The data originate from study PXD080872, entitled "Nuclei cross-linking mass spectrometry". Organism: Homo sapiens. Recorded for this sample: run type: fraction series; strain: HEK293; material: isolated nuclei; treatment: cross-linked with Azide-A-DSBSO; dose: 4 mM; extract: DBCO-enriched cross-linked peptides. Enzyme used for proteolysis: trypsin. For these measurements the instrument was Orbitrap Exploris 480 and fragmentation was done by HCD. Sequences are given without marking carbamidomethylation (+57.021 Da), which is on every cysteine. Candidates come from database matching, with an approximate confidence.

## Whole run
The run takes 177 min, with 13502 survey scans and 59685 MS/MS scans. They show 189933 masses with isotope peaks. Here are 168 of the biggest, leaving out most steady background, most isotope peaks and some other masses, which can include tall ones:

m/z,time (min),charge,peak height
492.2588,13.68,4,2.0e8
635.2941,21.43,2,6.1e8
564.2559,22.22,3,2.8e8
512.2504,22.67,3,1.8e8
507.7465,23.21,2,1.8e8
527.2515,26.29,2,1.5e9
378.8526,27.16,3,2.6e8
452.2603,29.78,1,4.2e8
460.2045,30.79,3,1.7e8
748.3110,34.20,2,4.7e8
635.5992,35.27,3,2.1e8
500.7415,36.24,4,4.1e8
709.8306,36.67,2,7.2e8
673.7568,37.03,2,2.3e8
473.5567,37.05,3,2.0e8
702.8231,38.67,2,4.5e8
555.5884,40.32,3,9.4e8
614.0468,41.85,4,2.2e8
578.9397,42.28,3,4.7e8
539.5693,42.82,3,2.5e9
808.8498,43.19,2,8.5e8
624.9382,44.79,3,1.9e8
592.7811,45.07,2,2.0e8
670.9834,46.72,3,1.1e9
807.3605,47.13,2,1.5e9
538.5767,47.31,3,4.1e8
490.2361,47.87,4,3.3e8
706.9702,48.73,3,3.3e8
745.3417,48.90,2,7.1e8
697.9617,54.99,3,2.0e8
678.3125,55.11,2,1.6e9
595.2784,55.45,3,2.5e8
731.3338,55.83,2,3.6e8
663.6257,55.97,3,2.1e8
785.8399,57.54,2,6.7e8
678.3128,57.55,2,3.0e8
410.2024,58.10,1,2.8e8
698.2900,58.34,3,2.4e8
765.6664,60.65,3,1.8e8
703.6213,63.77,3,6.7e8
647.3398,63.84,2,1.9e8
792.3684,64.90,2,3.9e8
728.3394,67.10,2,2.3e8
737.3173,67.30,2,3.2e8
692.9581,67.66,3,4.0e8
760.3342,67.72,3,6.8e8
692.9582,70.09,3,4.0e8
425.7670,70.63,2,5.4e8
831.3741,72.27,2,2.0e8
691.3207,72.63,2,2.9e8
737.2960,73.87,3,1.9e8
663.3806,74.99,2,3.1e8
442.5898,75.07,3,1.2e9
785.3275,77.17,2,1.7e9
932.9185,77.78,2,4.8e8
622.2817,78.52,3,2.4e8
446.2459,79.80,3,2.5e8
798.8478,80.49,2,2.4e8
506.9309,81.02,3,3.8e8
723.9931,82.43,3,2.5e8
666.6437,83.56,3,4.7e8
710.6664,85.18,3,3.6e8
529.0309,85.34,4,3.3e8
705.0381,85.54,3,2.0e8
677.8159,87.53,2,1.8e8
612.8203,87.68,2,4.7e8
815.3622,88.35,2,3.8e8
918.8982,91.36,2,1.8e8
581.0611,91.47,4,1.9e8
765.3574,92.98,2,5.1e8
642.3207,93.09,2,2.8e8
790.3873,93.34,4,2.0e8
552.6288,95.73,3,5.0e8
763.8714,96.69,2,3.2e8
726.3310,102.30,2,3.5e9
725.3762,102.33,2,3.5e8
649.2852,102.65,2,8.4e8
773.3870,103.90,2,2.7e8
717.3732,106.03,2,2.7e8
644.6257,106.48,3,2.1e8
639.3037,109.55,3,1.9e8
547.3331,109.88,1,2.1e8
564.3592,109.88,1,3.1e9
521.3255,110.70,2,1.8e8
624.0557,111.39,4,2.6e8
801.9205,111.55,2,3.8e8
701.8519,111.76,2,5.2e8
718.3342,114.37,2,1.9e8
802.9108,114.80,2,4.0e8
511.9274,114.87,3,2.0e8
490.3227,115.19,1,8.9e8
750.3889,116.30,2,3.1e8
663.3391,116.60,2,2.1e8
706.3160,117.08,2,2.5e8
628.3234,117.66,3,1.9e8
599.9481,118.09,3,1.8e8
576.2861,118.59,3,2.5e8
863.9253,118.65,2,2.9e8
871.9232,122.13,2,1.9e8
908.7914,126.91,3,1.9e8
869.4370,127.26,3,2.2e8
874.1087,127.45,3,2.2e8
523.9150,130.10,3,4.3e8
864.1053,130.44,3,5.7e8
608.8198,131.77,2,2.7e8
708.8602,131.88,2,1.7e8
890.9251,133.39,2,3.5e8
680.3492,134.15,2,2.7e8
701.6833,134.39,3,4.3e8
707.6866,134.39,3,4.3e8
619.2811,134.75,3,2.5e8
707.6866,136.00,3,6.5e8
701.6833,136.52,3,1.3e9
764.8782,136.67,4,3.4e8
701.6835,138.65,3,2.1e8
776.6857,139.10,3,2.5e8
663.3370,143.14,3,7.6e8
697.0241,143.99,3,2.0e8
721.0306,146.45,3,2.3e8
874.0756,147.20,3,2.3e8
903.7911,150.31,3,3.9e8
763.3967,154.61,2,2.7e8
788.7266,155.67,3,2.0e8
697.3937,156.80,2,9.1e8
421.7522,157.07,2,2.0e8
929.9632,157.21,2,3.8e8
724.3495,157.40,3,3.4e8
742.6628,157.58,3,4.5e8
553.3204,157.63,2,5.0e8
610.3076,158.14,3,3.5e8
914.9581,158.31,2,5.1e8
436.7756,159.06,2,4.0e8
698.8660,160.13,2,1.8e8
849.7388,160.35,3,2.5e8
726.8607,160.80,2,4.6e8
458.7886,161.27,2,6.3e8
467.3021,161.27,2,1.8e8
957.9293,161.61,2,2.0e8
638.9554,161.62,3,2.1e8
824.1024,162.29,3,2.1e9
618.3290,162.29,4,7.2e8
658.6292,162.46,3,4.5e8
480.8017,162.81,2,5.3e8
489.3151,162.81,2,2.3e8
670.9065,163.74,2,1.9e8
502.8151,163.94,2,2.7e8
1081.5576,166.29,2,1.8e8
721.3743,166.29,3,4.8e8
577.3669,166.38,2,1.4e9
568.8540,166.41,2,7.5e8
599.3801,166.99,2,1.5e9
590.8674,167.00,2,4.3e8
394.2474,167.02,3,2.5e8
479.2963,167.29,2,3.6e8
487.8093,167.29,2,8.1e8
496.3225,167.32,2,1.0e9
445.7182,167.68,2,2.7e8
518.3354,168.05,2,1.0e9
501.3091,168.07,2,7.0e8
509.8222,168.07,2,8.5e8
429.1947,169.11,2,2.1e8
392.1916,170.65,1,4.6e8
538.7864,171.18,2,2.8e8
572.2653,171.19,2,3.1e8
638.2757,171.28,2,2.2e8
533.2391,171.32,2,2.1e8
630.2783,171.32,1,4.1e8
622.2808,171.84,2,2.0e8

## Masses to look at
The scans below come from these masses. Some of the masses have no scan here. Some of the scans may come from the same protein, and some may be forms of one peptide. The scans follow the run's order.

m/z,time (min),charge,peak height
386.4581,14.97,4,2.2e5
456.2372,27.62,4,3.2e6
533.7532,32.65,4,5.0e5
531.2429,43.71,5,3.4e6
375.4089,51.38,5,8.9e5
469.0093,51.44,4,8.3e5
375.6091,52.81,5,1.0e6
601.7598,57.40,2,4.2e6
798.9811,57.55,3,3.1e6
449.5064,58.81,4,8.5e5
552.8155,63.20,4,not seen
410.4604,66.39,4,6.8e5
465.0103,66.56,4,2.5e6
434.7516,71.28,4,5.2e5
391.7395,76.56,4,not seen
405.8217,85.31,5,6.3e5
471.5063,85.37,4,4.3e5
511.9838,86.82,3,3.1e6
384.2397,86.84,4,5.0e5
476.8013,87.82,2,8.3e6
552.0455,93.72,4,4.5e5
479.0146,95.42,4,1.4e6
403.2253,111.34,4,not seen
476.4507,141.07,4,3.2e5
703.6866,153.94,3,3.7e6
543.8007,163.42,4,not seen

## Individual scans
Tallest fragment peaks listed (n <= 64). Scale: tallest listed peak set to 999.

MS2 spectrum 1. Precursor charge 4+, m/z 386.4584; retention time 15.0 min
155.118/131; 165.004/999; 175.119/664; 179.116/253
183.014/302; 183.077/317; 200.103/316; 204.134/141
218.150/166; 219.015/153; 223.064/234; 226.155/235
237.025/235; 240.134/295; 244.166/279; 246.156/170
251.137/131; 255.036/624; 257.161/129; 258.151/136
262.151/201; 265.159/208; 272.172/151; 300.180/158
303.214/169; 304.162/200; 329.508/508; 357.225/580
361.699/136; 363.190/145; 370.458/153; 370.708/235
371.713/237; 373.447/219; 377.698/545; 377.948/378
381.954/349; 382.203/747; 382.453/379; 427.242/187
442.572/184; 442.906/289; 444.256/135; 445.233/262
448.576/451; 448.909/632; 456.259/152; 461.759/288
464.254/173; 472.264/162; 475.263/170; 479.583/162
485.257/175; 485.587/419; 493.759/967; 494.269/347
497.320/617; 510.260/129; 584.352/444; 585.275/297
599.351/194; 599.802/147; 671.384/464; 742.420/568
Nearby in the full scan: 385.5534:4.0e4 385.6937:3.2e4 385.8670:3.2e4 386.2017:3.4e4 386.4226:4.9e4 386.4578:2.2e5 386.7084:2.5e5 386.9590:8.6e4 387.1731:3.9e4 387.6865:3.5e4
Peak identities: [(183.08, "b2-NH3+"), (200.10, "b2+"), (226.16, "y2-H2O+"), (244.17, "y2+"), (329.51, "y9+++"), (363.19, "y10+++"), (370.46, "parent-CH4SO++++"), (370.71, "parent-CH4SO++++ 13C"), (371.71, "y7++"), (381.95, "parent-H2O++++"), (382.20, "parent-NH3++++"), (382.45, "parent-NH3++++ 13C"), (445.23, "y8++"), (448.58, "y12+++"), (448.91, "y12+++ 13C"), (456.26, "b4+"), (461.76, "y9-CH4SO++"), (493.76, "y9++"), (497.32, "y4+"), (584.35, "y5+"), (599.80, "y11-NH3++"), (671.38, "y6+"), (742.42, "y7+")]
Sequences that fit: {"AQKQTPM[Oxidation]ASSPRPK": "near certain, 99%"}
Source protein: Heterochromatin protein 1-binding protein 3 (HP1BP3, Q5SSJ5)

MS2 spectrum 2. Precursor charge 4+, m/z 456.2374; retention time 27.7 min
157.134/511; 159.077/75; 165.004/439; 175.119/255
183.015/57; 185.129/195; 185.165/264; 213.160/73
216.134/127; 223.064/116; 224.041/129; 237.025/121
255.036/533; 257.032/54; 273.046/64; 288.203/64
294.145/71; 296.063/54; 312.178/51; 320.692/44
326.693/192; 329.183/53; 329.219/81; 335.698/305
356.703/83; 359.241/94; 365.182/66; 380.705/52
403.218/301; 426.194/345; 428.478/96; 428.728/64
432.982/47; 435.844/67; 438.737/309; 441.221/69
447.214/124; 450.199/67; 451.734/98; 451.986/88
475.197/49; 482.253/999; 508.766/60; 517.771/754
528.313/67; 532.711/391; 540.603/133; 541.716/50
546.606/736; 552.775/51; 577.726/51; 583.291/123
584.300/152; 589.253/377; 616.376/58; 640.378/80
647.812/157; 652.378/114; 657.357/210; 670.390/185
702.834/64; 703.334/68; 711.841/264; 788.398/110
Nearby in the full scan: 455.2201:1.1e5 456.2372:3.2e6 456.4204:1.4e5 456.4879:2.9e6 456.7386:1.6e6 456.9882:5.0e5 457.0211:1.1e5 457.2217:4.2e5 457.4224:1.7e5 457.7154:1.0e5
Peak identities: [(157.13, "a2+"), (159.08, "internal AS"), (175.12, "y1+"), (185.13, "b2+"), (216.13, "internal SK"), (329.18, "b6++"), (329.22, "internal LSK"), (403.22, "y7++"), (438.74, "y8++"), (451.73, "parent-H2O++++"), (451.99, "parent-H2O++++ 13C"), (482.25, "y9++"), (508.77, "y10-H2O++"), (517.77, "y10++"), (528.31, "b5+"), (546.61, "y15+++"), (552.78, "b11++"), (583.29, "y11++"), (584.30, "y16+++"), (647.81, "y12++"), (657.36, "b6+"), (702.83, "y13-H2O++"), (703.33, "y13-NH3++"), (711.84, "y13++"), (788.40, "b7+")]
Sequences that fit: {"ALSKQEMASASSSQR[Dimethyl]GR": "likely, 80%", "something unlisted": "long shot, 20%"}
Source protein: Heterogeneous nuclear ribonucleoprotein A1 (HNRNPA1, P09651) (or a close relative), if the peptide is right

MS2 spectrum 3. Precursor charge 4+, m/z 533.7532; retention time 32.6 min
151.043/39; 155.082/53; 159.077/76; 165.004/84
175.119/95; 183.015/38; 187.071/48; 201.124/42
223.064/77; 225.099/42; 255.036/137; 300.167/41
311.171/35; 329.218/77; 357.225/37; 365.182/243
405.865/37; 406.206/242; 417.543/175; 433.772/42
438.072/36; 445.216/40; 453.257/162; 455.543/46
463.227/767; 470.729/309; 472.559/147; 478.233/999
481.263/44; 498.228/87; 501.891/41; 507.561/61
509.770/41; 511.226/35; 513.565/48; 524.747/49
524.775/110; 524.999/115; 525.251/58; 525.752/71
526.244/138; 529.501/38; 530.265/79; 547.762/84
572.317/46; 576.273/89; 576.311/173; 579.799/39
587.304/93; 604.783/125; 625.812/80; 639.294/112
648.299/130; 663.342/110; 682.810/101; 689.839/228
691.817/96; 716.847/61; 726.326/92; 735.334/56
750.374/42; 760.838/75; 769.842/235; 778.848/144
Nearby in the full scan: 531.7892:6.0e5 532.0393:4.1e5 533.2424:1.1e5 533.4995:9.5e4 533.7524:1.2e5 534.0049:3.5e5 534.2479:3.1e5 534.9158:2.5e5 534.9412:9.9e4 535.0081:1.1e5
Peak identities: [(159.08, "internal SA"), (175.12, "y1+"), (201.12, "internal SL"), (225.10, "b2+"), (406.21, "y4+"), (445.22, "y5-H2O+"), (463.23, "y5+"), (498.23, "b10++"), (511.23, "y12-NH3++"), (529.50, "parent-NH3++++"), (547.76, "b11++"), (576.27, "b12++"), (576.31, "y6+"), (604.78, "b13++"), (639.29, "b14-H2O++"), (648.30, "b14++"), (663.34, "y7+"), (682.81, "b15-H2O++"), (691.82, "b15++"), (726.33, "b16-H2O++"), (735.33, "b16++"), (750.37, "y8+"), (769.84, "b17-H2O++"), (778.85, "b17++")]
Sequences that fit: {"HSCAARPSAGVGGSSSSLGSGSR": "near certain, 99%"}
Source protein: E3 ubiquitin-protein ligase COP1 (COP1, Q8NHY2)

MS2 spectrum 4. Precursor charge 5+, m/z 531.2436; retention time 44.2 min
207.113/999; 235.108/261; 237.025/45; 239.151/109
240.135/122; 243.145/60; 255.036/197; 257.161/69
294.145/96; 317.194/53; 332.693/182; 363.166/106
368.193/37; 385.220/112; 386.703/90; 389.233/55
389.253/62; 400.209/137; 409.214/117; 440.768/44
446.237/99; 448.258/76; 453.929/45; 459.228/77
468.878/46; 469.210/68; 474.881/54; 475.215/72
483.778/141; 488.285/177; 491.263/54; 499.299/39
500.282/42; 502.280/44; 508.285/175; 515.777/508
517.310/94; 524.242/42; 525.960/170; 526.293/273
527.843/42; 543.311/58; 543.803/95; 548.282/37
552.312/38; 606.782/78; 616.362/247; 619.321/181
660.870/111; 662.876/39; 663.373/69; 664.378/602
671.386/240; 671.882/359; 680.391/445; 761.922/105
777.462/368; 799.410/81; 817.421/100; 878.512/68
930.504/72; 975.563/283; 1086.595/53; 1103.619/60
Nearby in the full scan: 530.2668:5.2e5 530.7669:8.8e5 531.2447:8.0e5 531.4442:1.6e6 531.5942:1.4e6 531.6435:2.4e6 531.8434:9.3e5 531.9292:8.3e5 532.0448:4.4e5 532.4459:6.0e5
Peak identities: no ion series assigned
Sequences that fit: no reliable match

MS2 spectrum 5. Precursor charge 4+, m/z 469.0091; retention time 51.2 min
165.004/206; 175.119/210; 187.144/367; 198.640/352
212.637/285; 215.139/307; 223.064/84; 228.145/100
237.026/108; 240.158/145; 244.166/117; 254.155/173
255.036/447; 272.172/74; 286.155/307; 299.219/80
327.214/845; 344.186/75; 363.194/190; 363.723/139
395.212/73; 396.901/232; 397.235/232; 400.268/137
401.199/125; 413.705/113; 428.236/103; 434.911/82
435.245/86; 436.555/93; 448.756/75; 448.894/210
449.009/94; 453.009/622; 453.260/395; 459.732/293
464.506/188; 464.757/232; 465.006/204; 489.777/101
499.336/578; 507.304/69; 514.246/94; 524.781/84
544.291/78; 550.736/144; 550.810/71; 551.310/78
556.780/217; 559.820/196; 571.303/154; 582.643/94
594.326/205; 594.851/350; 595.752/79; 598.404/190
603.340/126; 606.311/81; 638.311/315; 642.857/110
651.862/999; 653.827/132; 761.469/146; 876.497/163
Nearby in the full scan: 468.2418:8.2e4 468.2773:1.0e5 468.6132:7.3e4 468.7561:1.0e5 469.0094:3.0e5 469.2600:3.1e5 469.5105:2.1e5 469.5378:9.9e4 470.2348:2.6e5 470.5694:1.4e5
Peak identities: [(212.64, "b4++"), (228.15, "b2+"), (244.17, "y2+"), (286.16, "b5++"), (299.22, "a3+"), (327.21, "b3+"), (400.27, "y3+"), (434.91, "y11+++"), (435.25, "y11+++ 13C"), (453.01, "parent-CH4SO++++"), (453.26, "parent-CH4SO++++ 13C"), (464.51, "parent-H2O++++"), (464.76, "parent-NH3++++"), (465.01, "parent-NH3++++ 13C"), (499.34, "y4+"), (507.30, "b5-CH4SO+"), (550.81, "y9-H2O++"), (551.31, "y9-NH3++"), (556.78, "b10++"), (559.82, "y9++"), (571.30, "b5+"), (594.33, "y10-H2O++"), (598.40, "y5+"), (603.34, "y10++"), (638.31, "b11++"), (642.86, "y11-H2O++"), (651.86, "y11++"), (761.47, "y6+"), (876.50, "y7+")]
Sequences that fit: {"ARVPM[Oxidation]PSNKDYVVRPK": "near certain, 99%"}
Source protein: Protein IWS1 homolog (IWS1, Q96ST2)

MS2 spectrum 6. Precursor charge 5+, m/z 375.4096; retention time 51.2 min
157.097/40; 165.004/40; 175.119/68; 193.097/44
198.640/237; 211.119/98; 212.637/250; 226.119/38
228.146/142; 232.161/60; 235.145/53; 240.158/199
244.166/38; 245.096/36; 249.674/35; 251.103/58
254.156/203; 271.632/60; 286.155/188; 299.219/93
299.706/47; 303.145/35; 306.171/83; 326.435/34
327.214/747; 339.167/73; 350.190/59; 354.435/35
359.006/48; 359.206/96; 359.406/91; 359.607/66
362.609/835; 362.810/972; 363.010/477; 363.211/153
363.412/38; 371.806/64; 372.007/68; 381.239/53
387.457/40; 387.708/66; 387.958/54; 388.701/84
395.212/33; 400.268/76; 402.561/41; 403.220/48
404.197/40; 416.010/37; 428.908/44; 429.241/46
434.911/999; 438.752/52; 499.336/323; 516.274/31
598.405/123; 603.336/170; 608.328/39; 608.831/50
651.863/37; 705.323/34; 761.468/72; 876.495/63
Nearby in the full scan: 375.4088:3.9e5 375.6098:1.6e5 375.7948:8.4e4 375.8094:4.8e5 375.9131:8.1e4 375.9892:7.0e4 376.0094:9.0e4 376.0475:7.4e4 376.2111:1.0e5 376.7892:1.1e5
The same neutral mass as scan 5, in a different charge state and at about the same time. The peaks in common include scan 5's y3+, y4+, y5+, y6+, y7+, y10++, y11++ and y11+++.
Peak identities: [(211.12, "b2-NH3+"), (212.64, "b4++"), (228.15, "b2+"), (244.17, "y2+"), (245.10, "internal PM[Oxidation]"), (286.16, "b5++"), (299.22, "a3+"), (299.71, "y5++"), (327.21, "b3+"), (362.61, "parent-CH4SO^5"), (362.81, "parent-CH4SO^5 13C"), (363.01, "parent-CH4SO^5 13C2"), (363.21, "parent-CH4SO^5 13C3"), (371.81, "parent-H2O^5"), (372.01, "parent-NH3^5"), (381.24, "y6++"), (400.27, "y3+"), (402.56, "y10+++"), (434.91, "y11+++"), (438.75, "y7++"), (499.34, "y4+"), (516.27, "y13+++"), (598.41, "y5+"), (603.34, "y10++"), (651.86, "y11++"), (705.32, "internal PSNKDY"), (761.47, "y6+"), (876.50, "y7+")]
Sequences that fit: {"ARVPM[Oxidation]PSNKDYVVRPK": "near certain, 99%"}
Source protein: Protein IWS1 homolog (IWS1, Q96ST2)

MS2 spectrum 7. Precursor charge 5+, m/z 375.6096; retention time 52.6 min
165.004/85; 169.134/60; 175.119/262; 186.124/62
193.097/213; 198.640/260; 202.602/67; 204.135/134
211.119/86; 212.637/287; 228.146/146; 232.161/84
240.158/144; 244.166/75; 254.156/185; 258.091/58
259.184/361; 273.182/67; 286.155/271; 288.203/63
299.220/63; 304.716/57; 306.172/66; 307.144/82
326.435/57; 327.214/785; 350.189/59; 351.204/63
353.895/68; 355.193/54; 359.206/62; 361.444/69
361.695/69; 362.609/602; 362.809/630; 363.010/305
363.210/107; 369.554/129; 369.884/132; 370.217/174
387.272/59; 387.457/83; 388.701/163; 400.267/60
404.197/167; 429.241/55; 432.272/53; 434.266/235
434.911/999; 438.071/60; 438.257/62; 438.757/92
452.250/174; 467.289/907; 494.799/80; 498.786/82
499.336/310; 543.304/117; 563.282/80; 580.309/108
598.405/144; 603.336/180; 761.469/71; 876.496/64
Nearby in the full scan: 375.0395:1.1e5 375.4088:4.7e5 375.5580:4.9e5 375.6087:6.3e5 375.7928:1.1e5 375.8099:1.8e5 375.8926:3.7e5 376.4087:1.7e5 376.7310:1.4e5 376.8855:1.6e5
Peak identities: [(211.12, "b2-NH3+"), (212.64, "b4++"), (228.15, "b2+"), (244.17, "y2+"), (286.16, "b5++"), (299.22, "a3+"), (327.21, "b3+"), (362.61, "parent-CH4SO^5"), (362.81, "parent-CH4SO^5 13C"), (363.01, "parent-CH4SO^5 13C2"), (363.21, "parent-CH4SO^5 13C3"), (400.27, "y3+"), (434.91, "y11+++"), (499.34, "y4+"), (598.41, "y5+"), (603.34, "y10++"), (761.47, "y6+"), (876.50, "y7+")]
Sequences that fit: {"ARVPM[Oxidation]PSNKDYVVRPK selected as M+1": "near certain, 99%"}
Source protein: Protein IWS1 homolog (IWS1, Q96ST2)

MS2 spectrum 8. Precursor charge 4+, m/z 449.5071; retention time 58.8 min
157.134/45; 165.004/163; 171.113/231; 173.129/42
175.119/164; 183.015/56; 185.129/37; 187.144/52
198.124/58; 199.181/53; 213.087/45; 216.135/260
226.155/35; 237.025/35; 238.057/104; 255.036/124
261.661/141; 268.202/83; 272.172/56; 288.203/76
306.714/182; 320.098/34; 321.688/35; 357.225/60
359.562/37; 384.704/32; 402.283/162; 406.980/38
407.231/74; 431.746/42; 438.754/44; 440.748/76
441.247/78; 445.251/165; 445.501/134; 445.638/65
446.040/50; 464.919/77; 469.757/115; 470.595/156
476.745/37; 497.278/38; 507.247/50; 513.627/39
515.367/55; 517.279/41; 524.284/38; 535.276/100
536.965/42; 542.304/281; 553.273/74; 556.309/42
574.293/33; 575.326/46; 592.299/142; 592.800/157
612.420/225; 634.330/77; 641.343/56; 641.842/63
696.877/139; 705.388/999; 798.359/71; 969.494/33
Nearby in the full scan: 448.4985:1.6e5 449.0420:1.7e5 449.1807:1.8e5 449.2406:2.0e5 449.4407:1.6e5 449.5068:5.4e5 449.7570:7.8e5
Peak identities: [(171.11, "b2+"), (198.12, "internal SK-H2O"), (213.09, "internal PD"), (216.14, "internal SK"), (226.16, "internal KP"), (306.71, "y5++"), (402.28, "y3+"), (406.98, "y14++++"), (407.23, "y14++++ 13C"), (431.75, "y15++++"), (445.25, "parent-NH3++++"), (445.50, "parent-NH3++++ 13C"), (469.76, "b9++"), (470.60, "y12+++"), (515.37, "y4+"), (517.28, "b14+++"), (535.28, "b10++"), (542.30, "y14+++"), (553.27, "internal PSRPD"), (575.33, "y15+++"), (592.30, "b11++"), (592.80, "b11++ 13C"), (612.42, "y5+"), (696.88, "y12-NH3++"), (705.39, "y12++")]
Sequences that fit: {"AVSKPSRPDMNPIRVK": "near certain, 99%"}
Source protein: Cap-specific mRNA (nucleoside-2'-O-)-methyltransferase 1 (CMTR1, Q8N1G2)

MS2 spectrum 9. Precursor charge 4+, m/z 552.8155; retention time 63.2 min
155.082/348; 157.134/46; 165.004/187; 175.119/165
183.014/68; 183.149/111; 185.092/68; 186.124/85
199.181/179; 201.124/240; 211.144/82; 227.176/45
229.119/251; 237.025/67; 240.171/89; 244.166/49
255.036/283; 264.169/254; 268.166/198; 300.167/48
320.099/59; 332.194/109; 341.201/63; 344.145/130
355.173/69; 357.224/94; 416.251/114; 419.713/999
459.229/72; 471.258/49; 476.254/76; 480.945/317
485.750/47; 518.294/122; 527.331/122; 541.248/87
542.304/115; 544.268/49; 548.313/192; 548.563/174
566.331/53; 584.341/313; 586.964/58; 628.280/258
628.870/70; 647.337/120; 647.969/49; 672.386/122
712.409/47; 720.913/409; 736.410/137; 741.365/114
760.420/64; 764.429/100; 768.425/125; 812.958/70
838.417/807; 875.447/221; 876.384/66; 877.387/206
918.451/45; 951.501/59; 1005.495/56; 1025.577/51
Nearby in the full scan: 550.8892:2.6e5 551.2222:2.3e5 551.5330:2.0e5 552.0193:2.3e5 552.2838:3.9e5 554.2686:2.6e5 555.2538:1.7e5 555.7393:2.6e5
Peak identities: [(268.17, "internal AVP"), (332.19, "b7-H2O++"), (341.20, "b7++"), (416.25, "y4+"), (471.26, "b5+"), (480.95, "y14+++"), (542.30, "y16+++"), (548.31, "parent-H2O++++"), (548.56, "parent-NH3++++"), (566.33, "b6-H2O+"), (584.34, "b6+"), (628.87, "y12++"), (672.39, "y13++"), (720.91, "y14++"), (764.43, "y15++"), (768.43, "b8+"), (812.96, "y16++")]
Sequences that fit: {"KPTGSLPSPSGVRKETAVPATK": "very likely, 90%"}
Source protein: Echinoderm microtubule-associated protein-like 1 (EML1, O00423)

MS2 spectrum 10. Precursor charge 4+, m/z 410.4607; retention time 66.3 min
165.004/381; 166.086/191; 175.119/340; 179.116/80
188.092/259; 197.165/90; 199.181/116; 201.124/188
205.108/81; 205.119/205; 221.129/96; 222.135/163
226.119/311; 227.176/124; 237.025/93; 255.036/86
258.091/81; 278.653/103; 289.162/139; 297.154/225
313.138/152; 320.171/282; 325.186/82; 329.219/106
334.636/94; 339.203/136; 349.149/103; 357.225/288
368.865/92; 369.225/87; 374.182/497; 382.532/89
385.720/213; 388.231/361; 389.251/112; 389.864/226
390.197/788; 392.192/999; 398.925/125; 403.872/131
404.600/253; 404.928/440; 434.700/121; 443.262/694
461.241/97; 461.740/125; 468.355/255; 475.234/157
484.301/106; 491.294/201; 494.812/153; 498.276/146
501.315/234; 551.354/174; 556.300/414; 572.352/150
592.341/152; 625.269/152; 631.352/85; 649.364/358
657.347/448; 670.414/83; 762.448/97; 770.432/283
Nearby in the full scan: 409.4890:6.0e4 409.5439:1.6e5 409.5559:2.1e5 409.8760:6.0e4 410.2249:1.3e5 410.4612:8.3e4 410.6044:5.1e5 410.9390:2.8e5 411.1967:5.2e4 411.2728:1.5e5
Peak identities: [(175.12, "y1+"), (278.65, "y4++"), (320.17, "y5-H2O++"), (385.72, "y6++"), (556.30, "y4+"), (657.35, "y5+"), (770.43, "y6+")]
Sequences that fit: {"ICTTQHQLTMHIR": "very likely, 90%"}
Source protein: Ras-responsive element-binding protein 1 (RREB1, Q92766)

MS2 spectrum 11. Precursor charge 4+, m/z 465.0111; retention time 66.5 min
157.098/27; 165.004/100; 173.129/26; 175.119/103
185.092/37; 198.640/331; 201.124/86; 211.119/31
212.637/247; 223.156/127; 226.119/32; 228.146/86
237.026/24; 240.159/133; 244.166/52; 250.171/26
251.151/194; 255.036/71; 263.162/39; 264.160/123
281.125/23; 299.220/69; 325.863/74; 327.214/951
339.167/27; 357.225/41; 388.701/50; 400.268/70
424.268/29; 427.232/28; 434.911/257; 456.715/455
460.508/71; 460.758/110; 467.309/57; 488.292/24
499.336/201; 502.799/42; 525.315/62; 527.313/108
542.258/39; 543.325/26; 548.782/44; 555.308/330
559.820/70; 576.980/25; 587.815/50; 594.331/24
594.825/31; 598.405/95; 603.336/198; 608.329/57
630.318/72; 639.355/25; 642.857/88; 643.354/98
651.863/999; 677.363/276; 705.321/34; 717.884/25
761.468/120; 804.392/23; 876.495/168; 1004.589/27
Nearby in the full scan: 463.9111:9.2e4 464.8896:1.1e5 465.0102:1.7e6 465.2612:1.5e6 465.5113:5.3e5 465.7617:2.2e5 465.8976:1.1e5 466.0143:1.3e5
Against scan 5, the neutral mass is about 15.99 Da lighter. Recurring here: scan 5's y4+, y5+, y6+, y7+, y9++, y10++, y11++ and y11+++. Moved by the same mass, divided by the ion's charge: that scan's b5+ to 555.31, b10++ to 548.78, b11++ to 630.32.
Peak identities: [(157.10, "internal PS-CO"), (185.09, "internal PS"), (211.12, "b2-NH3+"), (212.64, "b4++"), (228.15, "b2+"), (244.17, "y2+"), (250.17, "y4++"), (299.22, "a3+"), (327.21, "b3+"), (400.27, "y3+"), (424.27, "b4+"), (427.23, "internal PSNK"), (434.91, "y11+++"), (460.51, "parent-H2O++++"), (460.76, "parent-NH3++++"), (499.34, "y4+"), (502.80, "y8++"), (527.31, "a5+"), (542.26, "internal PSNKD"), (548.78, "b10++"), (555.31, "b5+"), (559.82, "y9++"), (594.33, "y10-H2O++"), (594.83, "y10-NH3++"), (598.41, "y5+"), (603.34, "y10++"), (630.32, "b11++"), (642.86, "y11-H2O++"), (643.35, "y11-NH3++"), (651.86, "y11++"), (705.32, "internal PSNKDY"), (761.47, "y6+"), (876.50, "y7+"), (1004.59, "y8+")]
Sequences that fit: {"ARVPMPSNKDYVVRPK": "near certain, 99%"}
Source protein: Protein IWS1 homolog (IWS1, Q96ST2)

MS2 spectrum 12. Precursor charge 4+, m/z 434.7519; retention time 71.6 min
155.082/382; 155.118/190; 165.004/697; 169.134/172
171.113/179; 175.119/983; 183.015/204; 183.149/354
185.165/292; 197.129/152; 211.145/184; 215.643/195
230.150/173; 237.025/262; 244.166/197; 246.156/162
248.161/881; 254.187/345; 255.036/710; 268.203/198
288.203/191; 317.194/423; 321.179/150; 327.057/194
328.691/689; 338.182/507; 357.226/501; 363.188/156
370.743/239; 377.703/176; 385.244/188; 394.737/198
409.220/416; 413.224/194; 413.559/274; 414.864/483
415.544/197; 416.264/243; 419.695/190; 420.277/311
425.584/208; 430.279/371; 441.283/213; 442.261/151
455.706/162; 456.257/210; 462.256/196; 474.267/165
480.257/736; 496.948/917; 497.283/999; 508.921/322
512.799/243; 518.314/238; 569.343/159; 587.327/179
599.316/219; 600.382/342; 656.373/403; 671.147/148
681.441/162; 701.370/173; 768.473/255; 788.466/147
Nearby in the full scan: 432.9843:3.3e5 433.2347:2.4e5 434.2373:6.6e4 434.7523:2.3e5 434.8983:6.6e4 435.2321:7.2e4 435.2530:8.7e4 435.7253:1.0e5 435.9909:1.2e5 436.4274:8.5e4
Peak identities: [(230.15, "y2-H2O+"), (248.16, "y2+"), (363.19, "y3+"), (425.58, "b11+++"), (456.26, "b8++"), (462.26, "y4+"), (496.95, "b13+++"), (497.28, "b13+++ 13C"), (512.80, "b9++"), (518.31, "y9++"), (569.34, "b10++"), (587.33, "b5+"), (599.32, "y5+"), (701.37, "b6+")]
Sequences that fit: {"SRKQSNPLLIHVDTK": "near certain, 99%"}
Source protein: Prolyl endopeptidase (PREP, P48147)

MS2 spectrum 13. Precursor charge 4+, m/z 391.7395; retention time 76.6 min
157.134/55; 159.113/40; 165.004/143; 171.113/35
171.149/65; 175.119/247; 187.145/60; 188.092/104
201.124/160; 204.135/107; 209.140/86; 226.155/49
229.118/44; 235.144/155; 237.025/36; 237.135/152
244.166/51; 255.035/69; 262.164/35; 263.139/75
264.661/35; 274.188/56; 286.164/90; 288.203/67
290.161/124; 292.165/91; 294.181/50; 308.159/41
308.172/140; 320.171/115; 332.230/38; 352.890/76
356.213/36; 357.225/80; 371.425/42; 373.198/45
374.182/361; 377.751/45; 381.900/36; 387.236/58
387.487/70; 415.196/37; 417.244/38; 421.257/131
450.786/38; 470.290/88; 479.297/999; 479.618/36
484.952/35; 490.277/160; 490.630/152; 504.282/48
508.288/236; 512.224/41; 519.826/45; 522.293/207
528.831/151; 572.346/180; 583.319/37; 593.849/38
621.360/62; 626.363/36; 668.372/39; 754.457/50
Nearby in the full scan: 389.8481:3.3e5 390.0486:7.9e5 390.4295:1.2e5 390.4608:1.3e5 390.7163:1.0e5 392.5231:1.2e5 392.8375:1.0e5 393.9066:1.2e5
Peak identities: [(171.11, "internal VA"), (201.12, "internal LS"), (204.14, "y2+"), (209.14, "a2+"), (237.14, "b2+"), (290.16, "b3-H2O+"), (308.17, "b3+"), (332.23, "y3+"), (352.89, "y10+++"), (381.90, "y11+++"), (387.24, "parent-H2O++++"), (387.49, "parent-H2O++++ 13C"), (421.26, "b4+"), (450.79, "y8++"), (470.29, "y9-H2O++"), (479.30, "y9++"), (490.28, "b5-H2O+"), (508.29, "b5+"), (519.83, "y10-H2O++"), (528.83, "y10++"), (572.35, "y11++")]
Sequences that fit: {"HVALSVGGREILKGK": "near certain, 99%"}
Source protein: NudC domain-containing protein 2 (NUDCD2, Q8WVJ2)

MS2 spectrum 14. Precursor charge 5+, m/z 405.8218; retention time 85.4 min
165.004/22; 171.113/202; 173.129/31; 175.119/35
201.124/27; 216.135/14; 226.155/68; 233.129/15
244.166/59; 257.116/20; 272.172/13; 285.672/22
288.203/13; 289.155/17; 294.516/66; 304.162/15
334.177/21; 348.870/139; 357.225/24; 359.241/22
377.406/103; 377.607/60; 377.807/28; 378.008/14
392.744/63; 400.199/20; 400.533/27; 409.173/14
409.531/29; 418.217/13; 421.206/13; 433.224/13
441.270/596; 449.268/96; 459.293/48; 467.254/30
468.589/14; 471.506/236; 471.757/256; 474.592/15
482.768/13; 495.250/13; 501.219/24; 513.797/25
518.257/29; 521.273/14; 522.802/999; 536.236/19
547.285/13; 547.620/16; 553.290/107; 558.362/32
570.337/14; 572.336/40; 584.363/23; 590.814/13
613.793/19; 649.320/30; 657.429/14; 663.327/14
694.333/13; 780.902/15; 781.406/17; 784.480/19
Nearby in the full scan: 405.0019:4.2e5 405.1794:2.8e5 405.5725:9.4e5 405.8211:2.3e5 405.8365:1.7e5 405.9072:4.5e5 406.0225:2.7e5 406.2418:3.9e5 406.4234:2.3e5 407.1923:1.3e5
Peak identities: [(226.16, "y2-H2O+"), (244.17, "y2+"), (377.41, "y16^5"), (377.61, "y16^5 13C"), (377.81, "y16^5 13C2"), (378.01, "y16^5 13C3"), (459.29, "y4+"), (482.77, "y8++"), (553.29, "y14+++"), (558.36, "y5+"), (657.43, "y6+"), (780.90, "y13++"), (781.41, "y13++ 13C")]
Sequences that fit: {"AAPKPPFQSHFCVVSKPK": "very likely, 90%"}
Source protein: DNA polymerase alpha catalytic subunit (POLA1, P09884)

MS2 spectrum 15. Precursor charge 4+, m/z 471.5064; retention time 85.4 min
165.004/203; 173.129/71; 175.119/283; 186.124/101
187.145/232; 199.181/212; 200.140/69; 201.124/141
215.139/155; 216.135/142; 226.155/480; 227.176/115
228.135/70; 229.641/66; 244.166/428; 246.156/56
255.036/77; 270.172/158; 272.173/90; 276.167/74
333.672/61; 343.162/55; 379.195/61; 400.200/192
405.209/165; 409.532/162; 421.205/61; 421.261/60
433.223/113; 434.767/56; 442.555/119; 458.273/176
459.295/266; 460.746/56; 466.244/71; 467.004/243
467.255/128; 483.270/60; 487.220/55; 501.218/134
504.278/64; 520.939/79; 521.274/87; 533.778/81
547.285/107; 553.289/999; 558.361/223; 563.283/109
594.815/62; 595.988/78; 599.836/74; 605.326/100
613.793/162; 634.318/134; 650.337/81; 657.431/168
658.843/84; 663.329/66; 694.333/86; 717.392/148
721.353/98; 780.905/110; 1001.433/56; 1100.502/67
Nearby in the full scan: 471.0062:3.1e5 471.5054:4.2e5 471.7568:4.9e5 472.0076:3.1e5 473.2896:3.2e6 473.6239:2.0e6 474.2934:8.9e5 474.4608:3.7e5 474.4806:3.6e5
Compared with scan 14, this peptide measures about 142.08 Da lighter. Shared peaks include scan 14's y2+, y4+, y5+, y6+, y13++ and y14+++.
Peak identities: [(216.14, "internal SK"), (226.16, "b2+"), (244.17, "y2+"), (409.53, "b10+++"), (442.56, "b11+++"), (459.30, "y4+"), (467.00, "parent-H2O++++"), (467.26, "parent-H2O++++ 13C"), (520.94, "y13+++"), (521.27, "y13+++ 13C"), (533.78, "b9++"), (547.29, "b14+++"), (553.29, "y14+++"), (558.36, "y5+"), (594.82, "y10++"), (595.99, "y15+++"), (613.79, "b10++"), (650.34, "y11-NH3++"), (657.43, "y6+"), (658.84, "y11++"), (663.33, "b11++"), (694.33, "internal PPFQSH"), (780.91, "y13++")]
Sequences that fit: {"PKPPFQSHFCVVSKPK": "near certain, 99%"}
Source protein: DNA polymerase alpha catalytic subunit (POLA1, P09884)

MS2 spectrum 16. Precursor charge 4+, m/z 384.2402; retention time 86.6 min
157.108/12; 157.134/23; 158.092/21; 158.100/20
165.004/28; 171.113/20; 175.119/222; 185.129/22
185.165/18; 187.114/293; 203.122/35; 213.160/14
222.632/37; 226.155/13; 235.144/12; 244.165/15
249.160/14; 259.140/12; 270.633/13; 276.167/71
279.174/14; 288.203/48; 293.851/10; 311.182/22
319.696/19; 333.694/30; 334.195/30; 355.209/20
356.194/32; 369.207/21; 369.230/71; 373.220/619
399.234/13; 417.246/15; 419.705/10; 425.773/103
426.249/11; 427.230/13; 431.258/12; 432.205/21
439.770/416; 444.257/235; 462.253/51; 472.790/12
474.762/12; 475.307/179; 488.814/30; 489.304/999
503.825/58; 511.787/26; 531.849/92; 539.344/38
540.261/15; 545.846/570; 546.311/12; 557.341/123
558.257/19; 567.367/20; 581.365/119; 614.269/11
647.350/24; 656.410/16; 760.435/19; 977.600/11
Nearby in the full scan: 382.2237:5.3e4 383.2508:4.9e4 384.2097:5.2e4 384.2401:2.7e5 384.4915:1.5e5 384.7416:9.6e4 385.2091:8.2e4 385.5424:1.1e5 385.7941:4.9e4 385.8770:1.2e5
Peak identities: [(157.11, "y1-H2O+"), (157.13, "internal LA-CO"), (158.09, "y1-NH3+"), (175.12, "y1+"), (185.13, "internal LA"), (185.17, "internal VL-CO"), (187.11, "y3++"), (213.16, "internal VL"), (222.63, "y4++"), (259.14, "y2-NH3+"), (276.17, "y2+"), (279.17, "y5++"), (333.69, "b6++"), (355.21, "y3-H2O+"), (356.19, "y3-NH3+"), (373.22, "y3+"), (426.25, "y4-H2O+"), (427.23, "y4-NH3+"), (431.26, "b8-NH3++"), (439.77, "b8++"), (444.26, "y4+"), (489.30, "b9++"), (545.85, "b10++"), (557.34, "y5+"), (581.37, "b11++"), (656.41, "y6+"), (977.60, "b9+")]
Sequences that fit: {"RGRAPQVLVLAPTR": "near certain, 99%"}
Source protein: Nucleolar RNA helicase 2 (DDX21, Q9NR30)

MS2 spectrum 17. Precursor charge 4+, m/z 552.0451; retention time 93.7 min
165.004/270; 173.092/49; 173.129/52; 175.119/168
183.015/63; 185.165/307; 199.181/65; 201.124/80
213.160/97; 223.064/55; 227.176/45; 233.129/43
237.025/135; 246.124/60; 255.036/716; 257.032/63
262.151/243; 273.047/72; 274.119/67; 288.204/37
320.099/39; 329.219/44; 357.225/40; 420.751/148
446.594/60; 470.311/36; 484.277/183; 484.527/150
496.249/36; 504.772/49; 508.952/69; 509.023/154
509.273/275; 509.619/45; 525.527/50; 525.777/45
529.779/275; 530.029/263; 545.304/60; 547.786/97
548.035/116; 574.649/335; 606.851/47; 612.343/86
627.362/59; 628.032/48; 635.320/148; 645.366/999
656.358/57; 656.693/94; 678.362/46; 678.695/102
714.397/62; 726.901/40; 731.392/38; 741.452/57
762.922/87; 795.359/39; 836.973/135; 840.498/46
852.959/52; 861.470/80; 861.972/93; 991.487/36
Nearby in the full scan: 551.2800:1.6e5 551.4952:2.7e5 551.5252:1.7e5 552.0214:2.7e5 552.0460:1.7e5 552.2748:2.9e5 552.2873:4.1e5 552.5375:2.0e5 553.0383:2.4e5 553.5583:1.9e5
Peak identities: [(173.09, "b2+"), (175.12, "y1+"), (508.95, "y14+++"), (509.02, "y18++++"), (509.27, "y18++++ 13C"), (547.79, "parent-NH3++++"), (548.04, "parent-NH3++++ 13C"), (606.85, "y10++"), (678.36, "y18+++"), (678.70, "y18+++ 13C"), (714.40, "y13++"), (762.92, "y14++")]
Sequences that fit: {"ATPYTFPGGTGQIINKNNRR": "toss-up, 55%", "something unlisted": "toss-up, 45%"}
Source protein: Polypeptide N-acetylgalactosaminyltransferase 1 (GALNT1, Q10472), if the peptide is right

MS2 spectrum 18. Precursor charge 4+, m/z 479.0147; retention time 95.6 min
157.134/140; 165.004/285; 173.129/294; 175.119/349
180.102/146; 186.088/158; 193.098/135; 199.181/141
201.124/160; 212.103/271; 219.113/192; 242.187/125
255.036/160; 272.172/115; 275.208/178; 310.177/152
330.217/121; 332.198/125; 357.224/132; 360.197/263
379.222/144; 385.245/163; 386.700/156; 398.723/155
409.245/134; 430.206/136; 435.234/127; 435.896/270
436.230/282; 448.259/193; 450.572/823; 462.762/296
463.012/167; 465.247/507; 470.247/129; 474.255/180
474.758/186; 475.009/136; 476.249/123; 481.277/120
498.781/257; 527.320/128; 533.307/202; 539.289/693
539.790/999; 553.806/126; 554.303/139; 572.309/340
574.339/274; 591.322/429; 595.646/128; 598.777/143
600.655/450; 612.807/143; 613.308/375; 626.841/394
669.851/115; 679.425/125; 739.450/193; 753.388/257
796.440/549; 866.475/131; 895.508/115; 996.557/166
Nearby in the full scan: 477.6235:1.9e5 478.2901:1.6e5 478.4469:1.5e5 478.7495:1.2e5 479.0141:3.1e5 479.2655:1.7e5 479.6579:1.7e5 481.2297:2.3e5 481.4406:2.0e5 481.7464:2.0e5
Peak identities: [(242.19, "b2+"), (275.21, "y2+"), (386.70, "b7-NH3++"), (398.72, "y6++"), (448.26, "y7++"), (474.76, "parent-NH3++++"), (475.01, "parent-NH3++++ 13C"), (498.78, "y8++"), (533.31, "b4+"), (553.81, "y9-H2O++"), (554.30, "y9-NH3++"), (591.32, "y10++"), (600.66, "y15+++"), (626.84, "y11++"), (796.44, "y6+"), (895.51, "y7+"), (996.56, "y8+")]
Sequences that fit: {"IKQYQAGQTVTCFLKK": "near certain, 99%"}
Source protein: Protein RRP5 homolog (PDCD11, Q14690)

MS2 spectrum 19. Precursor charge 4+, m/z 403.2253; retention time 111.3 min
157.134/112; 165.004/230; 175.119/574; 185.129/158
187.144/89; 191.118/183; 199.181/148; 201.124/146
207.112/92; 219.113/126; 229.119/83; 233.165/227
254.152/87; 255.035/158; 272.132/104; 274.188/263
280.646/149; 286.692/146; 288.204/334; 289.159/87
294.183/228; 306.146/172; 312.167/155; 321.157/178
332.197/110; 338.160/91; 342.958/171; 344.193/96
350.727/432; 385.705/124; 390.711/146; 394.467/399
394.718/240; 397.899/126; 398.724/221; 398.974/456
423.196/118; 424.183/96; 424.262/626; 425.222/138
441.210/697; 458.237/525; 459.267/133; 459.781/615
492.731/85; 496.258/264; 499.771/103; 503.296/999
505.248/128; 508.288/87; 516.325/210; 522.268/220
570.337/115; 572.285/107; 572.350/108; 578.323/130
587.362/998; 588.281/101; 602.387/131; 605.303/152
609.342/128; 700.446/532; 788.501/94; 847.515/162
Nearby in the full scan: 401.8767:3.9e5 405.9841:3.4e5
Peak identities: [(157.13, "internal LA-CO"), (185.13, "internal LA"), (191.12, "internal AF-CO"), (219.11, "internal AF"), (294.18, "y5++"), (306.15, "internal FSA"), (332.20, "internal AFL"), (338.16, "b6-NH3++"), (344.19, "b3+"), (350.73, "y6++"), (398.72, "parent-H2O++++"), (424.26, "y7++"), (441.21, "b4-NH3+"), (458.24, "b4+"), (459.78, "y8++"), (503.30, "y9++"), (516.33, "y4+"), (570.34, "y5-NH3+"), (587.36, "y5+"), (588.28, "b5-NH3+"), (605.30, "b5+"), (700.45, "y6+"), (847.52, "y7+")]
Sequences that fit: {"KTNNFSAFLANVRK": "near certain, 99%"}
Source protein: Kinetochore protein Spc25 (SPC25, Q9HBM1)

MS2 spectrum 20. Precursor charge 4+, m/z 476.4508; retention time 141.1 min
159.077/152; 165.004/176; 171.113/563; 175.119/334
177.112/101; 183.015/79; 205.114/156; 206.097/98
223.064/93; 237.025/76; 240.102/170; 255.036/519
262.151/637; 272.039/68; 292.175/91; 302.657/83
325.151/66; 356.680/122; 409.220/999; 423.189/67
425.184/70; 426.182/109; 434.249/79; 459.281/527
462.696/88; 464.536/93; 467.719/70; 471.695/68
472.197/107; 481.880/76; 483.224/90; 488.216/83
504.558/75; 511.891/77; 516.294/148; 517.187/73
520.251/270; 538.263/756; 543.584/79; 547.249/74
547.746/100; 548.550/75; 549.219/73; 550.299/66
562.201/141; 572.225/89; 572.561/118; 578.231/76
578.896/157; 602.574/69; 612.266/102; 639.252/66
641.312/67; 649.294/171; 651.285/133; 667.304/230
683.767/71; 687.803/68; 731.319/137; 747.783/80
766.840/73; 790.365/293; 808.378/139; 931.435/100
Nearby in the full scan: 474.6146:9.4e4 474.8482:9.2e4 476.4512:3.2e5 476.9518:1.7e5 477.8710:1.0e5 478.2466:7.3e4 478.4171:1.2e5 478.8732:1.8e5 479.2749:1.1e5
Peak identities: [(175.12, "y1+"), (205.11, "y3++"), (262.15, "y2+"), (409.22, "y3+"), (472.20, "parent-NH3++++"), (520.25, "y4-H2O+"), (538.26, "y4+"), (649.29, "y11-H2O++")]
Sequences that fit: {"CPGGDTCVCSTVAEFSR": "very likely, 90%"}
Source protein: Mucin-2 (MUC2, Q02817)

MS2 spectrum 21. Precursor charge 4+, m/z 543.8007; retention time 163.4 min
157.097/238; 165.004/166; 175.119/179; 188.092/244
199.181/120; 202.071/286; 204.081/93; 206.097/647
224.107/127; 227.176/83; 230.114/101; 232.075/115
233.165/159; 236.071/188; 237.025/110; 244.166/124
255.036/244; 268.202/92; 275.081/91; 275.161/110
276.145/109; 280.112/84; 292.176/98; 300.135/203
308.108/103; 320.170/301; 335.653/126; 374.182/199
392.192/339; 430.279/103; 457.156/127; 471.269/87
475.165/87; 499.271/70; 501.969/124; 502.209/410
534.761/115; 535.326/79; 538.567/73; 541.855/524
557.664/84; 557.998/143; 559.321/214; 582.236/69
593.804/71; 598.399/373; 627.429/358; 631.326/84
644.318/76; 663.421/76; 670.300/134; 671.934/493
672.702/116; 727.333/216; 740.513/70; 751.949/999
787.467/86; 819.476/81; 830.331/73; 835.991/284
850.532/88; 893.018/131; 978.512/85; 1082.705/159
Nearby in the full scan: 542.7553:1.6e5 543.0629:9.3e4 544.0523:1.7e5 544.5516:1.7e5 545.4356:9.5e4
Peak identities: [(157.10, "b2+"), (199.18, "internal LL-CO"), (204.08, "internal AC-CO"), (227.18, "internal LL"), (230.11, "internal TQ"), (232.08, "internal AC"), (275.08, "internal CN"), (280.11, "internal CF-CO"), (308.11, "internal CF"), (502.21, "b5+"), (541.86, "y9++"), (557.66, "y14+++"), (558.00, "y14+++ 13C"), (582.24, "b6-NH3+"), (598.40, "y10++"), (627.43, "y5+"), (663.42, "y11-NH3++"), (670.30, "b7+"), (671.93, "y11++"), (672.70, "y17+++"), (740.51, "y6+"), (751.95, "y12++"), (787.47, "y13++"), (830.33, "b8+"), (835.99, "y14++"), (893.02, "y15++"), (1082.71, "y9+")]
Sequences that fit: {"GVACNPACFITQLLPVKRK": "near certain, 99%"}
Source protein: Alpha-galactosidase A (GLA, P06280)

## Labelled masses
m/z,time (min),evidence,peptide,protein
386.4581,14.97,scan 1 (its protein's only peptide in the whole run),AQKQTPM[Oxidation]ASSPRPK,HP1BP3 (rests on one peptide)
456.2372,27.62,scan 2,ALSKQEMASASSSQR[Dimethyl]GR (uncertain),"HNRNPA1 (or a close relative), if the peptide is right"
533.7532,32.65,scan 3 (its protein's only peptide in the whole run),HSCAARPSAGVGGSSSSLGSGSR,COP1 (rests on one peptide)
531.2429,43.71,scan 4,unassigned,-
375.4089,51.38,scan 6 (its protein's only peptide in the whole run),ARVPM[Oxidation]PSNKDYVVRPK,IWS1 (rests on one peptide)
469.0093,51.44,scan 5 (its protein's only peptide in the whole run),ARVPM[Oxidation]PSNKDYVVRPK,IWS1 (rests on one peptide)
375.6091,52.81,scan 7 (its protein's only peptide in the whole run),ARVPM[Oxidation]PSNKDYVVRPK selected as M+1,IWS1 (rests on one peptide)
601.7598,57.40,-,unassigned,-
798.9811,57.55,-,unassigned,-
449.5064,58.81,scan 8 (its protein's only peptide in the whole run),AVSKPSRPDMNPIRVK,CMTR1 (rests on one peptide)
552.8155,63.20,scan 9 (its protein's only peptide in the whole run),KPTGSLPSPSGVRKETAVPATK,EML1 (rests on one peptide)
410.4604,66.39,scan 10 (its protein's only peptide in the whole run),ICTTQHQLTMHIR,RREB1 (rests on one peptide)
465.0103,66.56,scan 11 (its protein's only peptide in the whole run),ARVPMPSNKDYVVRPK,IWS1 (rests on one peptide)
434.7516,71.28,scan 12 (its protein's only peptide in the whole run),SRKQSNPLLIHVDTK,PREP (rests on one peptide)
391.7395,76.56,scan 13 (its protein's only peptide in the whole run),HVALSVGGREILKGK,NUDCD2 (rests on one peptide)
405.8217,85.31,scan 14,AAPKPPFQSHFCVVSKPK,POLA1
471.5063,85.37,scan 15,PKPPFQSHFCVVSKPK,POLA1
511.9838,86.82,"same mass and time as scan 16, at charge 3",RGRAPQVLVLAPTR,DDX21
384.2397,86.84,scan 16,RGRAPQVLVLAPTR,DDX21
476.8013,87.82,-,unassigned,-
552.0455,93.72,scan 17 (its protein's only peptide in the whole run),ATPYTFPGGTGQIINKNNRR (uncertain),"GALNT1, if the peptide is right (rests on one peptide)"
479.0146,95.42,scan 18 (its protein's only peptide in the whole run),IKQYQAGQTVTCFLKK,PDCD11 (rests on one peptide)
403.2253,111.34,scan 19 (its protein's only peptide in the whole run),KTNNFSAFLANVRK,SPC25 (rests on one peptide)
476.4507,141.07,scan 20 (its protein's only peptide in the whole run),CPGGDTCVCSTVAEFSR,MUC2 (rests on one peptide)
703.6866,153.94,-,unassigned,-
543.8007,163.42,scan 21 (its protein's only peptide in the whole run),GVACNPACFITQLLPVKRK,GLA (rests on one peptide)

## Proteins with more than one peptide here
- Scans 14 and 15: 2 peptides of DNA polymerase alpha catalytic subunit (POLA1, P09884). These scans cover residues 573-590 of its 1462 residues.